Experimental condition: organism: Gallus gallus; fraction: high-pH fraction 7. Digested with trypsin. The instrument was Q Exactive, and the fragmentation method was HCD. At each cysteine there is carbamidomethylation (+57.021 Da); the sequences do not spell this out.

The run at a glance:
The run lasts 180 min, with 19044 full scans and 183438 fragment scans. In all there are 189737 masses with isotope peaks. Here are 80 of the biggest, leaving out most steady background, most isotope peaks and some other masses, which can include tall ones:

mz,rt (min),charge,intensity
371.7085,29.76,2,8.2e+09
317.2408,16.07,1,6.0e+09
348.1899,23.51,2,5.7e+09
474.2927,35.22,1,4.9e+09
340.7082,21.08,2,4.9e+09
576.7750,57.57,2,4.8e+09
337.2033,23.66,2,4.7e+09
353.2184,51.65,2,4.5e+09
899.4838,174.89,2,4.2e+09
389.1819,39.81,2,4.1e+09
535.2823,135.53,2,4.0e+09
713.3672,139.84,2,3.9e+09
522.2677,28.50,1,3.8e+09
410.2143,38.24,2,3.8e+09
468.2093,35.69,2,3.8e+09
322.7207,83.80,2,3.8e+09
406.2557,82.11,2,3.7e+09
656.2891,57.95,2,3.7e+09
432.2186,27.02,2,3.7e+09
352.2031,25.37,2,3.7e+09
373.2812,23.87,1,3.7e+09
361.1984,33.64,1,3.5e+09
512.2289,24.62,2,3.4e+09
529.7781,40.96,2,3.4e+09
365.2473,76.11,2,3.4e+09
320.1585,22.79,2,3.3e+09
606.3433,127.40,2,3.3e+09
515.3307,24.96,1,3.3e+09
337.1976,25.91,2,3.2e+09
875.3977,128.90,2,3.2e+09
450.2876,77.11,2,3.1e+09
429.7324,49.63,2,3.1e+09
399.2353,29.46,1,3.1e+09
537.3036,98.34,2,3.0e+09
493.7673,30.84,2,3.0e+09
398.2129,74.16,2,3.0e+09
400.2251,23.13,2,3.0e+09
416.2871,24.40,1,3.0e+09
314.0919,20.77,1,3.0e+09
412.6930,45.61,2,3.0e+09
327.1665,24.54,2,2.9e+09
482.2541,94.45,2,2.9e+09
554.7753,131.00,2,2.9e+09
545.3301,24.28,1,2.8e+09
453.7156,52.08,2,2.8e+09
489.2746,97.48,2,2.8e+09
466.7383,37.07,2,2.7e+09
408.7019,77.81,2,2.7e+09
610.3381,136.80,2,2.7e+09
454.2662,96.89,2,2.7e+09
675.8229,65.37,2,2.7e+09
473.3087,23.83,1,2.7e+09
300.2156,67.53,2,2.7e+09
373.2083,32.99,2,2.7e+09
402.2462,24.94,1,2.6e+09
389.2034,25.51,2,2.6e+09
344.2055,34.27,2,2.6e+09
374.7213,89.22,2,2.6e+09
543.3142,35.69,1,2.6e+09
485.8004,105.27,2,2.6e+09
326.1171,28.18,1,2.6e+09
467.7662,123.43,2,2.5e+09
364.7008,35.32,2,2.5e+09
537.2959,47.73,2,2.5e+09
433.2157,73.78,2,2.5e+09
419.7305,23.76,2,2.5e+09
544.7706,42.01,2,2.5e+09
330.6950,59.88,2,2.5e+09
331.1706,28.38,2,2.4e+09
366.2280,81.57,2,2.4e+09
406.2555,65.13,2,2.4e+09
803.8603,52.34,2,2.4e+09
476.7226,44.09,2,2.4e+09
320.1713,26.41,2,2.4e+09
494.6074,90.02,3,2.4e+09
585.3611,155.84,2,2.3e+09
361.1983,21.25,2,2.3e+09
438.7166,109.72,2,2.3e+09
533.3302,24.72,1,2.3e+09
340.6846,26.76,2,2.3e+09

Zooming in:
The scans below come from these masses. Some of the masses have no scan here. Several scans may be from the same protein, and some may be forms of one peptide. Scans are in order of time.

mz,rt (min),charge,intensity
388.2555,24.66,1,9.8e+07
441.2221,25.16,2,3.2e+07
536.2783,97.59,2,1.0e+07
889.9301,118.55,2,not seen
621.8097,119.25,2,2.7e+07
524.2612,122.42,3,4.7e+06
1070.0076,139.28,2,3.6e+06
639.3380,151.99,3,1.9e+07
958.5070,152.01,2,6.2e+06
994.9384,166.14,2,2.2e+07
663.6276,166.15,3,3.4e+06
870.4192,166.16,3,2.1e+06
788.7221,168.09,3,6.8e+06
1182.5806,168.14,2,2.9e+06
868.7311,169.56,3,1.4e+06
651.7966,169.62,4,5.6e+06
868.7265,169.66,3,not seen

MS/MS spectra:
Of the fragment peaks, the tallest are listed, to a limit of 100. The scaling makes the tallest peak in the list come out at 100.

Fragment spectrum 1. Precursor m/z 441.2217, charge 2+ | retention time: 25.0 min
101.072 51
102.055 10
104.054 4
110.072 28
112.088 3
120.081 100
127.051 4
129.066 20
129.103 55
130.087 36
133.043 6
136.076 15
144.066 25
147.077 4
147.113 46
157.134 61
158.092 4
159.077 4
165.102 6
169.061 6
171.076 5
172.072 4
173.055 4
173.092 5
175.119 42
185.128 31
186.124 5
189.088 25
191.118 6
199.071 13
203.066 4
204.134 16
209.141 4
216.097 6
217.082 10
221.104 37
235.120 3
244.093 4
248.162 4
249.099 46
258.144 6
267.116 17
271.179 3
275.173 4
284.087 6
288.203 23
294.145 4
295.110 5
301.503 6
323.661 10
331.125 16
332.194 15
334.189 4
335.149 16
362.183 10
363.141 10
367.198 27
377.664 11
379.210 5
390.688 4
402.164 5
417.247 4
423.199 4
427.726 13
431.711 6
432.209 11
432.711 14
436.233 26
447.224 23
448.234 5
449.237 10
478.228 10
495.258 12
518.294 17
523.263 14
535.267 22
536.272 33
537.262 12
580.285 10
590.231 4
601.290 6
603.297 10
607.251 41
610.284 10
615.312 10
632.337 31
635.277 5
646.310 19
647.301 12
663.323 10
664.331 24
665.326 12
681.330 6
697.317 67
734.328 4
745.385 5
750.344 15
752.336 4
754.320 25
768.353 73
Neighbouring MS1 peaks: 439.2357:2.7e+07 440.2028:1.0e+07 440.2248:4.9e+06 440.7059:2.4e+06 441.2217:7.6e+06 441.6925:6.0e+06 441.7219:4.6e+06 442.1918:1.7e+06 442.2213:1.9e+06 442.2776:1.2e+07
Identified fragments:
147.113	y1
204.134	y2
367.198	y3
495.258	y4
610.284	y5
697.317	y6
768.353	y7
185.128	b2
129.103	y1-H2O
130.087	y1-NH3
186.124	y2-H2O
478.228	y4-NH3
750.344	y7-H2O
157.134	a2
432.711	precursor-NH3²⁺
331.125	internal SDQ
402.164	internal ASDQ
101.072	imm Q
136.076	imm Y
Candidates: {"IASDQYGK": "99%"}
From: DnaJ heat shock protein family (Hsp40) member C13 (DNAJC13, A0A8V0ZEQ5)

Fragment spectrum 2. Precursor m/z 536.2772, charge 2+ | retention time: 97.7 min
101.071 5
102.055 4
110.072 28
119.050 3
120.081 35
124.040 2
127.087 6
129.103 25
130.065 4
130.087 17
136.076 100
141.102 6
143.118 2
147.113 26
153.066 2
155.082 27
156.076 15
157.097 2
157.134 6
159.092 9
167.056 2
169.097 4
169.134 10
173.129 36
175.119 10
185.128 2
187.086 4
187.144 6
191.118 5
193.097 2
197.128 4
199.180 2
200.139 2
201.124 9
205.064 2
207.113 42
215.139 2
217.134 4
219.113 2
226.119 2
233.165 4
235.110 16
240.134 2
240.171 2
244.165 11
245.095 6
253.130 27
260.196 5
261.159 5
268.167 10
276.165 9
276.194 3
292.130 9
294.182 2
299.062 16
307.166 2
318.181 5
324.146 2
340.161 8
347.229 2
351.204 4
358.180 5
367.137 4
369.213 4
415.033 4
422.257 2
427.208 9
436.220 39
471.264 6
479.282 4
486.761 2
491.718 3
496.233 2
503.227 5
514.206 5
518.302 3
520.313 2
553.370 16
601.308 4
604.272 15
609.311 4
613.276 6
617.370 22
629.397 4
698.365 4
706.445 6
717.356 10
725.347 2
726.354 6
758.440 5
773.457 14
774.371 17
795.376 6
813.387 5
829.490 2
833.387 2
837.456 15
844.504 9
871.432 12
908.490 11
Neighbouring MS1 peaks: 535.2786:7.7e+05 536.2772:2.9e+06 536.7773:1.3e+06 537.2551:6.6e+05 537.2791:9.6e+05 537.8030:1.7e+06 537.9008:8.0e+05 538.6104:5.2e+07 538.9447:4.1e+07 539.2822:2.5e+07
Identified fragments:
147.113	y1
260.196	y2
520.313	y4
617.370	y5
837.456	y7
908.490	y8
235.110	b2
292.130	b3
129.103	y1-H2O
130.087	y1-NH3
553.370	y5-CH4SO
773.457	y7-CH4SO
207.113	a2
358.180	internal PM(ox)L
471.264	internal PM(ox)LI
136.076	imm Y
Candidates: {"YAGYPM(ox)LIK": "70%"}
From: DnaJ heat shock protein family (Hsp40) member C13 (DNAJC13, A0A8V0ZEQ5), if the peptide is right

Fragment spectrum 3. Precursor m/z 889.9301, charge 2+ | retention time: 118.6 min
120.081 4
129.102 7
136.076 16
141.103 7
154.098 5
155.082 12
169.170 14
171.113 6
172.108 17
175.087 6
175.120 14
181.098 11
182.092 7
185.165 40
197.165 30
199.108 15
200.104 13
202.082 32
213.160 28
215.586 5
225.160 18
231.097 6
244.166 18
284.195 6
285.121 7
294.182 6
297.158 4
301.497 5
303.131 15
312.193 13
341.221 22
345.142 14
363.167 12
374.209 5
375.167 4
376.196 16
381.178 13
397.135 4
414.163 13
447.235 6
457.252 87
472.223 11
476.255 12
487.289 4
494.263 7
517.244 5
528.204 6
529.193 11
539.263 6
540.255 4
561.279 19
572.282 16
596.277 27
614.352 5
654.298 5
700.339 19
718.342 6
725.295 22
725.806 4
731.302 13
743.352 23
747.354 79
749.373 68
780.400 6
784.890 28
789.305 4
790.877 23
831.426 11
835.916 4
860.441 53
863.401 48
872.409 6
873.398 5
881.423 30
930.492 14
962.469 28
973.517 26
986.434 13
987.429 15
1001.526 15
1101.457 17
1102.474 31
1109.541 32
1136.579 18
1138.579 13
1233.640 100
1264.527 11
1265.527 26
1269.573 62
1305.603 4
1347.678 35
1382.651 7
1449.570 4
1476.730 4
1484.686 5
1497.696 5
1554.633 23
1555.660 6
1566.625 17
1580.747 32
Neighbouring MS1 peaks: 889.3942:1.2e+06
Identified fragments:
175.120	y1
447.235	y4
561.279	y5
747.354	y6
860.441	y7
973.517	y8
1136.579	y9
1233.640	y10
1347.678	y11
1476.730	y12
202.082	b2
303.131	b3
285.121	b3-H2O
414.163	b4-H2O
528.204	b5-H2O
529.193	b5-NH3
789.305	b7-NH3
881.423	precursor-NH3²⁺
345.142	internal NTE
374.209	internal PYL
375.167	internal NPY
136.076	imm Y
Candidates: {"SNTENPYLIWNNGTR": "99%"}
From: DnaJ heat shock protein family (Hsp40) member C13 (DNAJC13, A0A8V0ZEQ5)

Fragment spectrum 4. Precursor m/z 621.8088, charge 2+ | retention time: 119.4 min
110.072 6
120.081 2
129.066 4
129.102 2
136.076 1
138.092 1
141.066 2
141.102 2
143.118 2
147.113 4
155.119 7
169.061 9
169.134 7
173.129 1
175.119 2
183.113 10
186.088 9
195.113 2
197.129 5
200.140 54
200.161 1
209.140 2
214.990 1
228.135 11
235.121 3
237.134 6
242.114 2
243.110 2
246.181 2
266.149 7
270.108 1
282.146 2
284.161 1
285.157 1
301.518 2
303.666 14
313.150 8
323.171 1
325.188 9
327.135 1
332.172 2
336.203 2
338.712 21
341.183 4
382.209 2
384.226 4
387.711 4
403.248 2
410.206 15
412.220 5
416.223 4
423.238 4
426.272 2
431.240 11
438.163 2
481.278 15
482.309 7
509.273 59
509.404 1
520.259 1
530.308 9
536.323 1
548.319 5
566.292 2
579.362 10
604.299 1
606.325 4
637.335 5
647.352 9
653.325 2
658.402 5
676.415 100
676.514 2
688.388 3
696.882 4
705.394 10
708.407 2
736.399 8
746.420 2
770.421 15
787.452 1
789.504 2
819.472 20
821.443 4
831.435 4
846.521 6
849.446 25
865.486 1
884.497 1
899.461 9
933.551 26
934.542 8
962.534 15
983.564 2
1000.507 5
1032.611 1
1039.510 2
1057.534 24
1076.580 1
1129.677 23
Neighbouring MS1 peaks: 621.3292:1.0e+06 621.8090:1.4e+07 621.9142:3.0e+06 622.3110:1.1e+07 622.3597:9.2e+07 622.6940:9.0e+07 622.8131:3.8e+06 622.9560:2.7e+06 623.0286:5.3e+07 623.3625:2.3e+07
Identified fragments:
175.119	y1
423.238	y3
536.323	y4
770.421	y6
899.461	y7
1000.507	y8
1057.534	y9
186.088	b2
243.110	b3
606.325	y5-NH3
303.666	y5-NH3²⁺
1039.510	y9-H2O
520.259	y9-H2O²⁺
169.061	b2-NH3
327.135	b4-NH3
120.081	imm F
Candidates: {"GQGTEFSLTFR": "90%"}
From: DnaJ heat shock protein family (Hsp40) member C13 (DNAJC13, A0A8V0ZEQ5)
Another precursor seems to contribute: NLPPSGAVPVSGIPPHVVK, charge 3, m/z 622.36; its peaks: y1 147.113, b2 228.135, y2 246.181, b3 325.188, y4 482.309, b5 509.273, b6 566.292, y5 579.362, b7 637.335, y6 676.415, b8 736.399, y7 789.504, y8 846.521, y9 933.551, b12 1076.580, y11 1129.677

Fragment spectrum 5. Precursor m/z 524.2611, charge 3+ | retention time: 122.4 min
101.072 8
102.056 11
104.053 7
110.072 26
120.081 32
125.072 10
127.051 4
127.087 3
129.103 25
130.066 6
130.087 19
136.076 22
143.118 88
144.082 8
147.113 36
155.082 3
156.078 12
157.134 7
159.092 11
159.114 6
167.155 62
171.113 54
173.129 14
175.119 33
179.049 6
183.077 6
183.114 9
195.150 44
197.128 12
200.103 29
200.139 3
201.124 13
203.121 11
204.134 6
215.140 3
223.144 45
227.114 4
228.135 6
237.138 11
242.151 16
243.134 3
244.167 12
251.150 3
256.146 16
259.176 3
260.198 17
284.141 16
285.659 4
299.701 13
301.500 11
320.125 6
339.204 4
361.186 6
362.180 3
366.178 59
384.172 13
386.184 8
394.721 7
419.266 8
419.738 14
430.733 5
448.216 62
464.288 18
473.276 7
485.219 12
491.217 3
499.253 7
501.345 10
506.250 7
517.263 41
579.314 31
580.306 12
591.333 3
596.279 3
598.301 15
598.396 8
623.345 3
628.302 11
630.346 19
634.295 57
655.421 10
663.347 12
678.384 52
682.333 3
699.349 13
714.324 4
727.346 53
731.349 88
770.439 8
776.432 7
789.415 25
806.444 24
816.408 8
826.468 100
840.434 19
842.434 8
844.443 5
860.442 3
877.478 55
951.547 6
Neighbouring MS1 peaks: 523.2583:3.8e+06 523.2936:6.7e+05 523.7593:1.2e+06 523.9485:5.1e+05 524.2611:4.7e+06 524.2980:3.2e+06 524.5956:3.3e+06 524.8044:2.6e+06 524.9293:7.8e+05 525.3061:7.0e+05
Identified fragments:
175.119	y1
361.186	y3
448.216	y4
634.295	y5
731.349	y6
366.178	y6²⁺
237.138	b2
384.172	b3
485.219	b4
598.301	b5
727.346	b6
840.434	b7
714.324	y6-NH3
663.347	b6-CH4SO
776.432	b7-CH4SO
699.349	a6
491.217	internal M(ox)TLE
102.056	imm E
104.053	imm M
110.072	imm H
159.092	imm W
Candidates: {"VHM(ox)TLELPWSADR": "99%"}
From: Protein strawberry notch homolog 1 (SBNO1, Q5F371) (or a close relative)

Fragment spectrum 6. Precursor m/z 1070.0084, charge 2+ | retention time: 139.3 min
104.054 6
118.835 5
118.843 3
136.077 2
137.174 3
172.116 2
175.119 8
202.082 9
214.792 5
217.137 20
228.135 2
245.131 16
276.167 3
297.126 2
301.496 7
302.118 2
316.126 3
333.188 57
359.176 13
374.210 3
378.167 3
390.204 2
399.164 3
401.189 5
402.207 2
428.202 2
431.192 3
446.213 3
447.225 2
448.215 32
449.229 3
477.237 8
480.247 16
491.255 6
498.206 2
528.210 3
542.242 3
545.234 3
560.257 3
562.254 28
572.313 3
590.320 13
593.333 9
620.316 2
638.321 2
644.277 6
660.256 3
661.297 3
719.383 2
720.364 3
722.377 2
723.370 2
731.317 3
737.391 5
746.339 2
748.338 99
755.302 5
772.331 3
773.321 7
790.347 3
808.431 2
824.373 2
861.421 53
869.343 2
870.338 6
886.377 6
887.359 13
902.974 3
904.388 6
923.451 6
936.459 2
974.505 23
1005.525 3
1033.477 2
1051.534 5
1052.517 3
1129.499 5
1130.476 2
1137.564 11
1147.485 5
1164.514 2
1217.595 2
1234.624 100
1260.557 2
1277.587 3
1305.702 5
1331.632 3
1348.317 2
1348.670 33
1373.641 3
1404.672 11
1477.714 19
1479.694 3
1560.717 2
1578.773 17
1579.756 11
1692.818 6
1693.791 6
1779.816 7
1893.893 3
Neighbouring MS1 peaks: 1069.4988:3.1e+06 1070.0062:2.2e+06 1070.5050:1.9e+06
Identified fragments:
175.119	y1
276.167	y2
333.188	y3
448.215	y4
562.254	y5
748.338	y6
861.421	y7
974.505	y8
1137.564	y9
1234.624	y10
1348.670	y11
1477.714	y12
1578.773	y13
1692.818	y14
1779.816	y15
1893.893	y16
245.131	b2
359.176	b3
446.213	b4
560.257	b5
661.297	b6
790.347	b7
904.388	b8
1164.514	b10
1277.587	b11
431.192	y4-NH3
545.234	y5-NH3
731.317	y6-NH3
1217.595	y10-NH3
1331.632	y11-NH3
1560.717	y13-H2O
428.202	b4-H2O
542.242	b5-H2O
644.277	b6-NH3
772.331	b7-H2O
773.321	b7-NH3
886.377	b8-H2O
887.359	b8-NH3
1147.485	b10-NH3
1260.557	b11-NH3
1373.641	b12-NH3
217.137	a2
202.082	internal NS
228.135	internal LN
316.126	internal NSN
374.210	internal PYL
104.054	imm M
136.077	imm Y
Candidates: {"MLNSNTENPYLIWNN(deam)GTR with an M+1 precursor": "90%"}
From: DnaJ heat shock protein family (Hsp40) member C13 (DNAJC13, A0A8V0ZEQ5)

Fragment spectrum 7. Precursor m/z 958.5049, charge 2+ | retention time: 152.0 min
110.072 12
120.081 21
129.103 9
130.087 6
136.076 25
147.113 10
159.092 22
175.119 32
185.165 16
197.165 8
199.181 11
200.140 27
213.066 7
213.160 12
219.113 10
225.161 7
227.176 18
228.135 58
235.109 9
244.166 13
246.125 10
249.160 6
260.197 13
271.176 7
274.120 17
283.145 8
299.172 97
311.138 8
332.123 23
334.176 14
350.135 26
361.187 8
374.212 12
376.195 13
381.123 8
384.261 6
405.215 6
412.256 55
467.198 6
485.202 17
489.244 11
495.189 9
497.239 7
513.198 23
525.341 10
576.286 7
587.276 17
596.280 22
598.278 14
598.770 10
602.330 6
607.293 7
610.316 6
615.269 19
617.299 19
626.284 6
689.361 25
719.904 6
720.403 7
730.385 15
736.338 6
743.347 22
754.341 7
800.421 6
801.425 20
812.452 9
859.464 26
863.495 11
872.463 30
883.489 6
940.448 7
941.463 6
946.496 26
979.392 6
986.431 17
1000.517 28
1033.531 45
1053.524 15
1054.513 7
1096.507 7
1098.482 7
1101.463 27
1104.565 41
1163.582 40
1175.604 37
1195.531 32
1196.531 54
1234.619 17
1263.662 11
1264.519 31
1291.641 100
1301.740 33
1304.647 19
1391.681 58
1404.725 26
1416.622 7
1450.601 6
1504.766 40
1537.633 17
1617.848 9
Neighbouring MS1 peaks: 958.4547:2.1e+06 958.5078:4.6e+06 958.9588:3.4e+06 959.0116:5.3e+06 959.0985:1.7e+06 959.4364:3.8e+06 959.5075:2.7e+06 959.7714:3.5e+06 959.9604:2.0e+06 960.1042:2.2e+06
Identified fragments:
175.119	y1
361.187	y3
489.244	y4
602.330	y5
689.361	y6
859.464	y8
946.496	y9
1033.531	y10
1104.565	y11
1175.604	y12
1304.647	y13
1391.681	y14
1504.766	y15
1617.848	y16
228.135	b2
299.172	b3
412.256	b4
525.341	b5
812.452	b8
883.489	b9
800.421	y16-H2O²⁺
200.140	a2
271.176	a3
384.261	a4
Candidates: {"NIAIISEAASSGISLQADR": "99%"}
From: Protein strawberry notch homolog 1 (SBNO1, Q5F371)

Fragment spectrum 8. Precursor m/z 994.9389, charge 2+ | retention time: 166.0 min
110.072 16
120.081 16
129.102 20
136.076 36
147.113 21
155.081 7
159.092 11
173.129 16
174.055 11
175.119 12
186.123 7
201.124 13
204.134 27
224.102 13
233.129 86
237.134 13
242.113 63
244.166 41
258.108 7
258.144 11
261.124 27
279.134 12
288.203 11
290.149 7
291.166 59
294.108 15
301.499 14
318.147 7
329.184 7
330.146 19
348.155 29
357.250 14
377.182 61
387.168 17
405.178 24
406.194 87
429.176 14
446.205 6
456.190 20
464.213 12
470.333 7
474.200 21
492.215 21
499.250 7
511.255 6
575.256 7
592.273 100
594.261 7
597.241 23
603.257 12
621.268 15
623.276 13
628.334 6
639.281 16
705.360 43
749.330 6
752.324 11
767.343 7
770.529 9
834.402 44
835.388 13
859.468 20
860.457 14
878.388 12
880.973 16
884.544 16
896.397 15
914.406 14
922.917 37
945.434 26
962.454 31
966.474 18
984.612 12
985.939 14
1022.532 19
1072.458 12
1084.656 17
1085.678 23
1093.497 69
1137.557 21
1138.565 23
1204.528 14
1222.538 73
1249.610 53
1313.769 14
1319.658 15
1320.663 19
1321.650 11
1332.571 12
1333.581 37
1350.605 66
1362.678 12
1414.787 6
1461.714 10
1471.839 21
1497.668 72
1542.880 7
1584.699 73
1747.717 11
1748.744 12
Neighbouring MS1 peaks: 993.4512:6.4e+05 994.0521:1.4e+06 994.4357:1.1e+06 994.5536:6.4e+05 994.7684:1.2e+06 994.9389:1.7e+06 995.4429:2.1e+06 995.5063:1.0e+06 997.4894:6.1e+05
Identified fragments:
147.113	y1
204.134	y2
291.166	y3
406.194	y4
592.273	y5
705.360	y6
834.402	y7
962.454	y8
1093.497	y9
1222.538	y10
1350.605	y11
1497.668	y12
749.330	y12²⁺
1584.699	y13
922.917	y15²⁺
242.113	b3
405.178	b4
492.215	b5
639.281	b6
767.343	b7
129.102	y1-H2O
186.123	y2-H2O
575.256	y5-NH3
945.434	y8-NH3
1204.528	y10-H2O
603.257	y10-NH3²⁺
1332.571	y11-H2O
1333.581	y11-NH3
914.406	y15-NH3²⁺
224.102	b3-H2O
387.168	b4-H2O
474.200	b5-H2O
621.268	b6-H2O
377.182	a4
464.213	a5
985.939	precursor-H2O²⁺
155.081	internal GP
233.129	internal PY-CO
258.108	internal QE
261.124	internal PY
318.147	internal GPY
330.146	internal PYS-H2O
348.155	internal PYS
752.324	internal PYSFQE
120.081	imm F
136.076	imm Y
159.092	imm W
Candidates: {"SGPYSFQEMQELWDSGK": "99%"}
From: DnaJ heat shock protein family (Hsp40) member C13 (DNAJC13, A0A8V0ZEQ5)

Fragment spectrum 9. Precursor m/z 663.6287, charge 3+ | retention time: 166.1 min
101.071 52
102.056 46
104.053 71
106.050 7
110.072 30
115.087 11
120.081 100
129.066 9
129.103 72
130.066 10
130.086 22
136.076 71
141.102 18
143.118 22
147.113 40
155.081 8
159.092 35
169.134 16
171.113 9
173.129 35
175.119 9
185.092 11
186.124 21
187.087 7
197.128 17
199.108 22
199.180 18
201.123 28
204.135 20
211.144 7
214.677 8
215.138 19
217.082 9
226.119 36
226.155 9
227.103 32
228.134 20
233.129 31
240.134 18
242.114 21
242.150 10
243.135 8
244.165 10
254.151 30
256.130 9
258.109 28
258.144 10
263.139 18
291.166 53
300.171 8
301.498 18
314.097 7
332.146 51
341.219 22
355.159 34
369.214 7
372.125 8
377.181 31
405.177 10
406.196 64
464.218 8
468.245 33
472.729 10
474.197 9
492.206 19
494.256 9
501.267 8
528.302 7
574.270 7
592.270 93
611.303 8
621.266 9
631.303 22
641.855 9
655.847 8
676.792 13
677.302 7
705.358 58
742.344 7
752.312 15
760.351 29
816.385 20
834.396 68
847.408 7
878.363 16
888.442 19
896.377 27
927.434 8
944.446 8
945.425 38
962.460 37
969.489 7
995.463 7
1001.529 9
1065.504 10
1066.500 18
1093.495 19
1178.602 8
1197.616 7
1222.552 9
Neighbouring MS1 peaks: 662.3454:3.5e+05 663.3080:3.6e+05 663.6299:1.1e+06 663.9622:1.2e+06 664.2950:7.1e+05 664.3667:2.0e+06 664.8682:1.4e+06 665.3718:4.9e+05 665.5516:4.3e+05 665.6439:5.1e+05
The same neutral mass as scan 8, at another charge and at about the same time. Shared peaks include that scan's y3, y4, y5, y6, y7, y8, y9 and y10.
Identified fragments:
147.113	y1
204.135	y2
291.166	y3
406.196	y4
592.270	y5
705.358	y6
834.396	y7
962.460	y8
1093.495	y9
1222.552	y10
242.114	b3
405.177	b4
492.206	b5
896.377	b8
129.103	y1-H2O
130.086	y1-NH3
186.124	y2-H2O
574.270	y5-H2O
816.385	y7-H2O
944.446	y8-H2O
945.425	y8-NH3
472.729	y8-H2O²⁺
474.197	b5-H2O
621.266	b6-H2O
878.363	b8-H2O
377.181	a4
464.218	a5
155.081	internal GP
215.138	internal EL-CO
243.135	internal EL
258.109	internal QE
300.171	internal LW
101.071	imm Q
102.056	imm E
104.053	imm M
120.081	imm F
136.076	imm Y
159.092	imm W
Candidates: {"SGPYSFQEMQELWDSGK": "99%"}
From: DnaJ heat shock protein family (Hsp40) member C13 (DNAJC13, A0A8V0ZEQ5)

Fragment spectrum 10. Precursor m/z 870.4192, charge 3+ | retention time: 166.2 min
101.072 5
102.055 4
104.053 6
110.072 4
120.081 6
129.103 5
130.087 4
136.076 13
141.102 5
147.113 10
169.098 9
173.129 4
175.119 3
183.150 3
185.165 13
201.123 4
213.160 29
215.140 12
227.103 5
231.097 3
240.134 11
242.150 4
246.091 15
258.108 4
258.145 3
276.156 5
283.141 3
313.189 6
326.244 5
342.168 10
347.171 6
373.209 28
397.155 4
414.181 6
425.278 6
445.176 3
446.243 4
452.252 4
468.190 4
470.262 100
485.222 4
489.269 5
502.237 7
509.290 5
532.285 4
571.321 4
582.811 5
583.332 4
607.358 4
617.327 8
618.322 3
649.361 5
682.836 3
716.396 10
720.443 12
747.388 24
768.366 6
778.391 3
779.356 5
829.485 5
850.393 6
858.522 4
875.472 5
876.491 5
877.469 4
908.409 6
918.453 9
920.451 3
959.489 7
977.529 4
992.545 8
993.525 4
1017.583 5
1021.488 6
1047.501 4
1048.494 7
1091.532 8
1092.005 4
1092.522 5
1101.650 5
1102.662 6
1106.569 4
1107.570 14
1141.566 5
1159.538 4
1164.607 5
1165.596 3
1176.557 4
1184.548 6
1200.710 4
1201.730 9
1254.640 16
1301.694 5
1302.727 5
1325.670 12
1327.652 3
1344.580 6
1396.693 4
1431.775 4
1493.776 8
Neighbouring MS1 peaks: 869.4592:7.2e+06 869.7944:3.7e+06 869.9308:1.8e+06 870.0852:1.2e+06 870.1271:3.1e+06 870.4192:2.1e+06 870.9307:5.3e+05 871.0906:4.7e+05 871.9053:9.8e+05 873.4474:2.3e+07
Identified fragments:
147.113	y1
276.156	y2
373.209	y3
779.356	y6
908.409	y7
1021.488	y8
1184.548	y9
1344.580	y10
201.123	b2
607.358	b6
720.443	b7
1017.583	b10
509.290	b10²⁺
1164.607	b11
582.811	b11²⁺
129.103	y1-H2O
130.087	y1-NH3
258.145	y2-H2O
485.222	y4-NH3
502.237	y8-H2O²⁺
173.129	a2
445.176	internal PEAM(ox)
102.055	imm E
104.053	imm M
110.072	imm H
136.076	imm Y
Candidates: {"SILGHVLPEAM(ox)VCYLENYEPEK with an M+2 precursor": "99%"}
From: DnaJ heat shock protein family (Hsp40) member C13 (DNAJC13, A0A8V0ZEQ5)

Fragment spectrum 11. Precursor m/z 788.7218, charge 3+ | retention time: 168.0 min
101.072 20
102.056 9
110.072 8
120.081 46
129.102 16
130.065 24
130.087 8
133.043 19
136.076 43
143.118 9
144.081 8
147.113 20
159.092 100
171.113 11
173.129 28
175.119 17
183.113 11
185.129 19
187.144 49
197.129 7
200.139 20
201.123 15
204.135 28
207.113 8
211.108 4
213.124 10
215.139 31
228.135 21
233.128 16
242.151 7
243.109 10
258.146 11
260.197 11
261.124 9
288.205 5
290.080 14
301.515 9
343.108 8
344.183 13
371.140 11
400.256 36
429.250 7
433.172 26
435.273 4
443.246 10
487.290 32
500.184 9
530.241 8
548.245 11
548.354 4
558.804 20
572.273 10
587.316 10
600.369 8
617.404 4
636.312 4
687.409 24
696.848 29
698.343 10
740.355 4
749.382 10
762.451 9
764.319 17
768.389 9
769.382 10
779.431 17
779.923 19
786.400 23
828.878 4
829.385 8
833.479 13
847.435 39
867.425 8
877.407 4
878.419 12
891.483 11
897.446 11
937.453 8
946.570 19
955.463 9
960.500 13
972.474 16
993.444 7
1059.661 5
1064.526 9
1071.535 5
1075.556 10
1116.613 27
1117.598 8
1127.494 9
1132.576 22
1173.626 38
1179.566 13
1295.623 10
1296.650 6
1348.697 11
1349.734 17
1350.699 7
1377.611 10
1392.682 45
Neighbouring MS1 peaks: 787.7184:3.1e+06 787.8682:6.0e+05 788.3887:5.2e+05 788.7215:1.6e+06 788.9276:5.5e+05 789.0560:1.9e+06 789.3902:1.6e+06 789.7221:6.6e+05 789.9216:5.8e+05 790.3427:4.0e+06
Identified fragments:
147.113	y1
204.135	y2
400.256	y4
487.290	y5
600.369	y6
687.409	y7
847.435	y8
960.500	y9
1075.556	y10
1132.576	y11
1295.623	y12
1392.682	y13
696.848	y13²⁺
215.139	b2
344.183	b3
443.246	b4
786.400	b7
972.474	b8
129.102	y1-H2O
130.087	y1-NH3
197.129	b2-H2O
768.389	b7-H2O
769.382	b7-NH3
955.463	b8-NH3
187.144	a2
173.129	internal VT-CO
183.113	internal VT-H2O
201.123	internal VT
233.128	internal PY-CO
243.109	internal NQ
261.124	internal PY
433.172	internal PYGD
101.072	imm Q
102.056	imm E
133.043	imm C(cam)
136.076	imm Y
159.092	imm W
Candidates: {"TLEVTNQWPYGDICSISPVGK": "99%"}
From: DnaJ heat shock protein family (Hsp40) member C13 (DNAJC13, A0A8V0ZEQ5)

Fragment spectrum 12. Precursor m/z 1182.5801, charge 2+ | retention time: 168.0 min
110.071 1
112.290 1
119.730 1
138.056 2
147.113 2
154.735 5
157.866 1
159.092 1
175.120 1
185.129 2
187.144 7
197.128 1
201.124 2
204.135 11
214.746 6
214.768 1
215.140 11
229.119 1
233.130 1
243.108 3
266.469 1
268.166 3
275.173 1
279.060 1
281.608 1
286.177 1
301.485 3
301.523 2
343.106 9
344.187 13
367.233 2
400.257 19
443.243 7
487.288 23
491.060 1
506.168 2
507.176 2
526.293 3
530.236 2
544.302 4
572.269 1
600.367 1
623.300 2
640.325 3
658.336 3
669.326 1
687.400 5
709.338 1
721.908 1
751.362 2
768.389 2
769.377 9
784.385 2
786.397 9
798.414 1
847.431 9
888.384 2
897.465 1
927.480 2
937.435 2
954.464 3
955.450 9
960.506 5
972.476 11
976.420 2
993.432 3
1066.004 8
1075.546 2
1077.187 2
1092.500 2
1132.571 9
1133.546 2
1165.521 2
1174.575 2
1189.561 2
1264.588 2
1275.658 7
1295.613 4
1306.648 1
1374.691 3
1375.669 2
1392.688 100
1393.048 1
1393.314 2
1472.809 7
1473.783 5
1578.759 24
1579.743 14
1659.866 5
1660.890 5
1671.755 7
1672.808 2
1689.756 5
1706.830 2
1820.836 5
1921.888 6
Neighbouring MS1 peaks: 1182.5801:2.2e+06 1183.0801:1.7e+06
Same neutral mass as scan 11, in a different charge state and at about the same time. Shared peaks include scan 11's y6, y7, y8, y9, y10, y11, y12 and y13.
Identified fragments:
147.113	y1
204.135	y2
400.257	y4
487.288	y5
600.367	y6
687.400	y7
847.431	y8
960.506	y9
1075.546	y10
1132.571	y11
1295.613	y12
1392.688	y13
1578.759	y14
1706.830	y15
1820.836	y16
1921.888	y17
215.140	b2
344.187	b3
443.243	b4
544.302	b5
658.336	b6
786.397	b7
972.476	b8
286.177	y3-NH3
1374.691	y13-H2O
1375.669	y13-NH3
197.128	b2-H2O
526.293	b5-H2O
640.325	b6-H2O
768.389	b7-H2O
769.377	b7-NH3
954.464	b8-H2O
955.450	b8-NH3
187.144	a2
201.124	internal VT
229.119	internal EV
243.108	internal NQ
530.236	internal TNQW
159.092	imm W
Candidates: {"TLEVTNQWPYGDICSISPVGK": "99%"}
From: DnaJ heat shock protein family (Hsp40) member C13 (DNAJC13, A0A8V0ZEQ5)

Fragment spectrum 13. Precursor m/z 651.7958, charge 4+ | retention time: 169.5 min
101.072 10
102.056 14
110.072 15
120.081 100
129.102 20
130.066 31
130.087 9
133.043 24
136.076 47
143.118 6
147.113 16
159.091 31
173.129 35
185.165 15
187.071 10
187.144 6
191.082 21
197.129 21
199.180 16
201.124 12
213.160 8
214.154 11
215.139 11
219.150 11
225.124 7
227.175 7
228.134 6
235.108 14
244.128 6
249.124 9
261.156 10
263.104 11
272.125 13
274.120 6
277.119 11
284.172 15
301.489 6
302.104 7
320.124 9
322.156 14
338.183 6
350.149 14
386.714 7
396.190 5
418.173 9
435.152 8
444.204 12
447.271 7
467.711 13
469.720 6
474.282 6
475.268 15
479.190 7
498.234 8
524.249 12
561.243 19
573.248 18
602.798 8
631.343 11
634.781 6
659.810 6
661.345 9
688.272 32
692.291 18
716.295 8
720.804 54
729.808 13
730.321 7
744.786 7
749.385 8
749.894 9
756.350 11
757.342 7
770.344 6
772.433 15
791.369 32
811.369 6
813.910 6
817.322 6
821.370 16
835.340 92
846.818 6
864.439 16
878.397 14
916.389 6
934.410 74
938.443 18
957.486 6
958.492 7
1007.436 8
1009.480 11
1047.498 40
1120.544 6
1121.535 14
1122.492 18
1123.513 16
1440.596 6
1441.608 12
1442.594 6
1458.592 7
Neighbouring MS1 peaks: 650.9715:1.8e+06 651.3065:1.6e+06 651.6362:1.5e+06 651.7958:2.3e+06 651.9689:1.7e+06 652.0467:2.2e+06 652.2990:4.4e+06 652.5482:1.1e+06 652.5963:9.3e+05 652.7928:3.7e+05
Identified fragments:
147.113	y1
284.172	y2
444.204	y3
573.248	y4
688.272	y5
835.340	y6
418.173	y6²⁺
934.410	y7
467.711	y7²⁺
1047.498	y8
524.249	y8²⁺
659.810	y11²⁺
729.808	b12²⁺
129.102	y1-H2O
130.087	y1-NH3
817.322	y6-H2O
916.389	y7-H2O
225.124	b2-NH3
474.282	b4-H2O
475.268	b4-NH3
661.345	b5-NH3
821.370	b6-NH3
878.397	b7-NH3
1007.436	b8-NH3
561.243	b9-H2O²⁺
634.781	b10-H2O²⁺
692.291	b11-H2O²⁺
1440.596	b12-H2O
720.804	b12-H2O²⁺
770.344	b13-H2O²⁺
101.072	a1
214.154	a2
185.165	internal VI-CO
187.071	internal GE
199.180	internal LL-CO
213.160	internal VI
227.175	internal LL
235.108	internal DF-CO
263.104	internal DF
272.125	internal DGV
320.124	internal FDG
435.152	internal DFDG
102.056	imm E
110.072	imm H
120.081	imm F
133.043	imm C(cam)
159.091	imm W
Candidates: {"QLLHWCGEDFDGVIVFDECHK": "99%"}
From: Protein strawberry notch homolog 1 (SBNO1, Q5F371)

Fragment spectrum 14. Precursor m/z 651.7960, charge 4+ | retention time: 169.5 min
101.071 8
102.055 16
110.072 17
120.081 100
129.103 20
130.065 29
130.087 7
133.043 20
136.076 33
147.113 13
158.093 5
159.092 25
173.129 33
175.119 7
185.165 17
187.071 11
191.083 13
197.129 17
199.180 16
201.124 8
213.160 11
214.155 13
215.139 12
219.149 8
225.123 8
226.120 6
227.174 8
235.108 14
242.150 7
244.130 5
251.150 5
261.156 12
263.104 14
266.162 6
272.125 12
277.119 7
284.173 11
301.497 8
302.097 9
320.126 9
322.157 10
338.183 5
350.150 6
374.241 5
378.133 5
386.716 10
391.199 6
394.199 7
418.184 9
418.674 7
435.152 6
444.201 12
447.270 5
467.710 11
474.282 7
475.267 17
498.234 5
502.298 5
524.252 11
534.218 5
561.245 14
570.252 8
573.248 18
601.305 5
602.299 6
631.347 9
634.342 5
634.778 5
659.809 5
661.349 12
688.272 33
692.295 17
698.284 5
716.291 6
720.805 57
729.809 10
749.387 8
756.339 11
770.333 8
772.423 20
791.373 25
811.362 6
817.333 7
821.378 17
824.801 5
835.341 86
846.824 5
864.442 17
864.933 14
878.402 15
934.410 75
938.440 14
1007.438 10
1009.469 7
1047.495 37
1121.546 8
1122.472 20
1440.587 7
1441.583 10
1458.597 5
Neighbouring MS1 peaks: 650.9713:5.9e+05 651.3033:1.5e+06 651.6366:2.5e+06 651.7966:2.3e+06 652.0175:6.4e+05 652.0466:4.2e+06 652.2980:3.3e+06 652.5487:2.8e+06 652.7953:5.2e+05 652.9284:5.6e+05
The same precursor as scan 13 and at about the same time. Shared peaks include scan 13's y4, y5, y6, y7, y7²⁺, y8, y8²⁺ and y11²⁺.
Identified fragments:
147.113	y1
284.173	y2
444.201	y3
573.248	y4
688.272	y5
835.341	y6
934.410	y7
467.710	y7²⁺
1047.495	y8
524.252	y8²⁺
602.299	y10²⁺
659.809	y11²⁺
242.150	b2
570.252	b9²⁺
729.809	b12²⁺
129.103	y1-H2O
130.087	y1-NH3
266.162	y2-H2O
817.333	y6-H2O
225.123	b2-NH3
474.282	b4-H2O
475.267	b4-NH3
661.349	b5-NH3
821.378	b6-NH3
878.402	b7-NH3
1007.438	b8-NH3
1122.472	b9-NH3
561.245	b9-H2O²⁺
634.778	b10-H2O²⁺
692.295	b11-H2O²⁺
1441.583	b12-NH3
720.805	b12-H2O²⁺
770.333	b13-H2O²⁺
101.071	a1
214.155	a2
185.165	internal VI-CO
187.071	internal GE
199.180	internal LL-CO
213.160	internal VI
227.174	internal LL
235.108	internal DF-CO
251.150	internal LH
263.104	internal DF
272.125	internal DGV
302.097	internal GED
320.126	internal FDG
378.133	internal DFD
435.152	internal DFDG
102.055	imm E
110.072	imm H
120.081	imm F
133.043	imm C(cam)
159.092	imm W
Candidates: {"QLLHWCGEDFDGVIVFDECHK": "99%"}
From: Protein strawberry notch homolog 1 (SBNO1, Q5F371)

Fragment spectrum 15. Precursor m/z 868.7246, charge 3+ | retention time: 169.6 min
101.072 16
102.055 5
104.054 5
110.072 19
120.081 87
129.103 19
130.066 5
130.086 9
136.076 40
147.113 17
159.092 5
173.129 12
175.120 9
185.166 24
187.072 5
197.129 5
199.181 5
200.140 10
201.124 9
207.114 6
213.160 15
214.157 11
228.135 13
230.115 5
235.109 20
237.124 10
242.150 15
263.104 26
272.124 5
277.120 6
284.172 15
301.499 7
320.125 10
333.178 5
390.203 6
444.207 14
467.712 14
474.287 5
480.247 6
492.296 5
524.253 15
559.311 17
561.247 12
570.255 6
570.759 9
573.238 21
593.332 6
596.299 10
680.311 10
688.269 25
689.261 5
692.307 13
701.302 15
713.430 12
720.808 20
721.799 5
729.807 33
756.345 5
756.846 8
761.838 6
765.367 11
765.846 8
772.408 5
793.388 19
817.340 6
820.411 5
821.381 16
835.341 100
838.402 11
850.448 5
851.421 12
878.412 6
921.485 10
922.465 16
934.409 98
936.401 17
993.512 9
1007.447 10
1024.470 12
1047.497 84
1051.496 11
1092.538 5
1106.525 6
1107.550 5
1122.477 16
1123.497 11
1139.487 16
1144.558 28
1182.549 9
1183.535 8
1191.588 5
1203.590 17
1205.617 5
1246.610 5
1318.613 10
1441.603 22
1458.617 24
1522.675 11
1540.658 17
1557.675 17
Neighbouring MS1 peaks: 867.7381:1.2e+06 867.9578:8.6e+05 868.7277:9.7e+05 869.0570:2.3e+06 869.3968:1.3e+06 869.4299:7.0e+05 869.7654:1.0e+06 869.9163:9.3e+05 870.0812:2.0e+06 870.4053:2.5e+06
Same neutral mass as scan 13, at another charge and at about the same time. The peaks in common include that scan's y3, y4, y5, y6, y7, y7²⁺, y8 and y8²⁺.
Identified fragments:
147.113	y1
284.172	y2
444.207	y3
573.238	y4
688.269	y5
835.341	y6
934.409	y7
467.712	y7²⁺
1047.497	y8
524.253	y8²⁺
1203.590	y10
1318.613	y11
242.150	b2
492.296	b4
838.402	b6
1024.470	b8
1139.487	b9
570.255	b9²⁺
701.302	b11²⁺
1458.617	b12
729.807	b12²⁺
1557.675	b13
129.103	y1-H2O
130.086	y1-NH3
817.340	y6-H2O
474.287	b4-H2O
821.381	b6-NH3
878.412	b7-NH3
1007.447	b8-NH3
1122.477	b9-NH3
561.247	b9-H2O²⁺
692.307	b11-H2O²⁺
1441.603	b12-NH3
720.808	b12-H2O²⁺
1540.658	b13-NH3
101.072	a1
214.157	a2
185.166	internal VI-CO
187.072	internal GE
213.160	internal VI
235.109	internal DF-CO
263.104	internal DF
272.124	internal DGV
320.125	internal FDG
102.055	imm E
110.072	imm H
120.081	imm F
159.092	imm W
Candidates: {"QLLHWCGEDFDGVIVFDECHK": "99%"}
From: Protein strawberry notch homolog 1 (SBNO1, Q5F371)

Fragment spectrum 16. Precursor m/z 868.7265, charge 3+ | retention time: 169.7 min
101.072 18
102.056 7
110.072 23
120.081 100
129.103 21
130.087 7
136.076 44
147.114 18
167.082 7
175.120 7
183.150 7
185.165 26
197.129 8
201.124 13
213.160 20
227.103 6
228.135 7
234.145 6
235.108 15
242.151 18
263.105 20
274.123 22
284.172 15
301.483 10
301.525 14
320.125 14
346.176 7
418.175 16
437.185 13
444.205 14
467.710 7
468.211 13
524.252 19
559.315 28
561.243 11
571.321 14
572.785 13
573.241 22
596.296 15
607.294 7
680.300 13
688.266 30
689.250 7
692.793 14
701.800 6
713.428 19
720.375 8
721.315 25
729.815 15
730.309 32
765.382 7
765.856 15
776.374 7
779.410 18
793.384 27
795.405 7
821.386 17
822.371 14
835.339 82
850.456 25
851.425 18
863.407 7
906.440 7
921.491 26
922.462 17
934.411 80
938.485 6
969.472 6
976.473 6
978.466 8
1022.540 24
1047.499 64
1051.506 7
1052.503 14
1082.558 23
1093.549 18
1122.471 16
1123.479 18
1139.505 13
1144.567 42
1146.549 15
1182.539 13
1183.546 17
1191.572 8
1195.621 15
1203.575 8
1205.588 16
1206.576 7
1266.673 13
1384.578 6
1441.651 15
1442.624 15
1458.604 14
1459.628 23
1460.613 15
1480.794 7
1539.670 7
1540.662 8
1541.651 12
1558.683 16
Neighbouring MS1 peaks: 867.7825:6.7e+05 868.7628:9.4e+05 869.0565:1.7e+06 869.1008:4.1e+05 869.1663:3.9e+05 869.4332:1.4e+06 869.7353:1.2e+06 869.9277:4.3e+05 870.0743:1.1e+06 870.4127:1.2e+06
Same neutral mass as scan 14, in a different charge state and at about the same time. The peaks in common include scan 14's y3, y4, y5, y6, y7, y7²⁺, y8 and y8²⁺.
Identified fragments:
147.114	y1
284.172	y2
444.205	y3
573.241	y4
688.266	y5
835.339	y6
418.175	y6²⁺
934.411	y7
467.710	y7²⁺
1047.499	y8
524.252	y8²⁺
1146.549	y9
1203.575	y10
242.151	b2
1139.505	b9
1458.604	b12
729.815	b12²⁺
129.103	y1-H2O
130.087	y1-NH3
821.386	b6-NH3
1122.471	b9-NH3
561.243	b9-H2O²⁺
1384.578	b11-NH3
692.793	b11-NH3²⁺
1539.670	b13-H2O
1540.662	b13-NH3
101.072	a1
320.125	internal FDG
102.056	imm E
110.072	imm H
120.081	imm F
1123.479	b9-NH3 13C
Candidates: {"QLLHWCGEDFDGVIVFDECHK": "99%"}
From: Protein strawberry notch homolog 1 (SBNO1, Q5F371)

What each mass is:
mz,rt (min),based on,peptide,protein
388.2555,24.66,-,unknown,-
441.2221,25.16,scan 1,IASDQYGK,DNAJC13
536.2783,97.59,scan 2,YAGYPM(ox)LIK (uncertain),"DNAJC13, if the peptide is right"
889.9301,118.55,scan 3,SNTENPYLIWNNGTR,DNAJC13
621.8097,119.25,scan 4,GQGTEFSLTFR,DNAJC13
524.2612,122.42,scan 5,VHM(ox)TLELPWSADR,SBNO1 (or a close relative)
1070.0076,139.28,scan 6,MLNSNTENPYLIWNN(deam)GTR with an M+1 precursor,DNAJC13
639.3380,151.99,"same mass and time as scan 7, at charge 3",NIAIISEAASSGISLQADR,SBNO1
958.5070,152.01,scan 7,NIAIISEAASSGISLQADR,SBNO1
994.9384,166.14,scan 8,SGPYSFQEMQELWDSGK,DNAJC13
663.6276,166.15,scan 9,SGPYSFQEMQELWDSGK,DNAJC13
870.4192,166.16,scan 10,SILGHVLPEAM(ox)VCYLENYEPEK with an M+2 precursor,DNAJC13
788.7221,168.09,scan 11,TLEVTNQWPYGDICSISPVGK,DNAJC13
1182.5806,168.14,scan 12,TLEVTNQWPYGDICSISPVGK,DNAJC13
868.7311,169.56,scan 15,QLLHWCGEDFDGVIVFDECHK,SBNO1
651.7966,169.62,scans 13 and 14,QLLHWCGEDFDGVIVFDECHK,SBNO1
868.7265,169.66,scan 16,QLLHWCGEDFDGVIVFDECHK,SBNO1

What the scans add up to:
- Scans 1, 3, 4, 6, 8, 9, 10, 11 and 12: 7 peptides of DnaJ heat shock protein family (Hsp40) member C13 (DNAJC13, A0A8V0ZEQ5). These scans cover residues 59-90, 703-710, 1003-1019, 1183-1204 and 1649-1666 of its 2257 residues. Scan 2 may belong here too.
- Scans 5, 7, 13, 14, 15 and 16: 3 peptides of Protein strawberry notch homolog 1 (SBNO1, Q5F371). These scans cover residues 417-437, 930-948 and 957-969 of its 1239 residues. 1 of the peptides could also come from a close relative.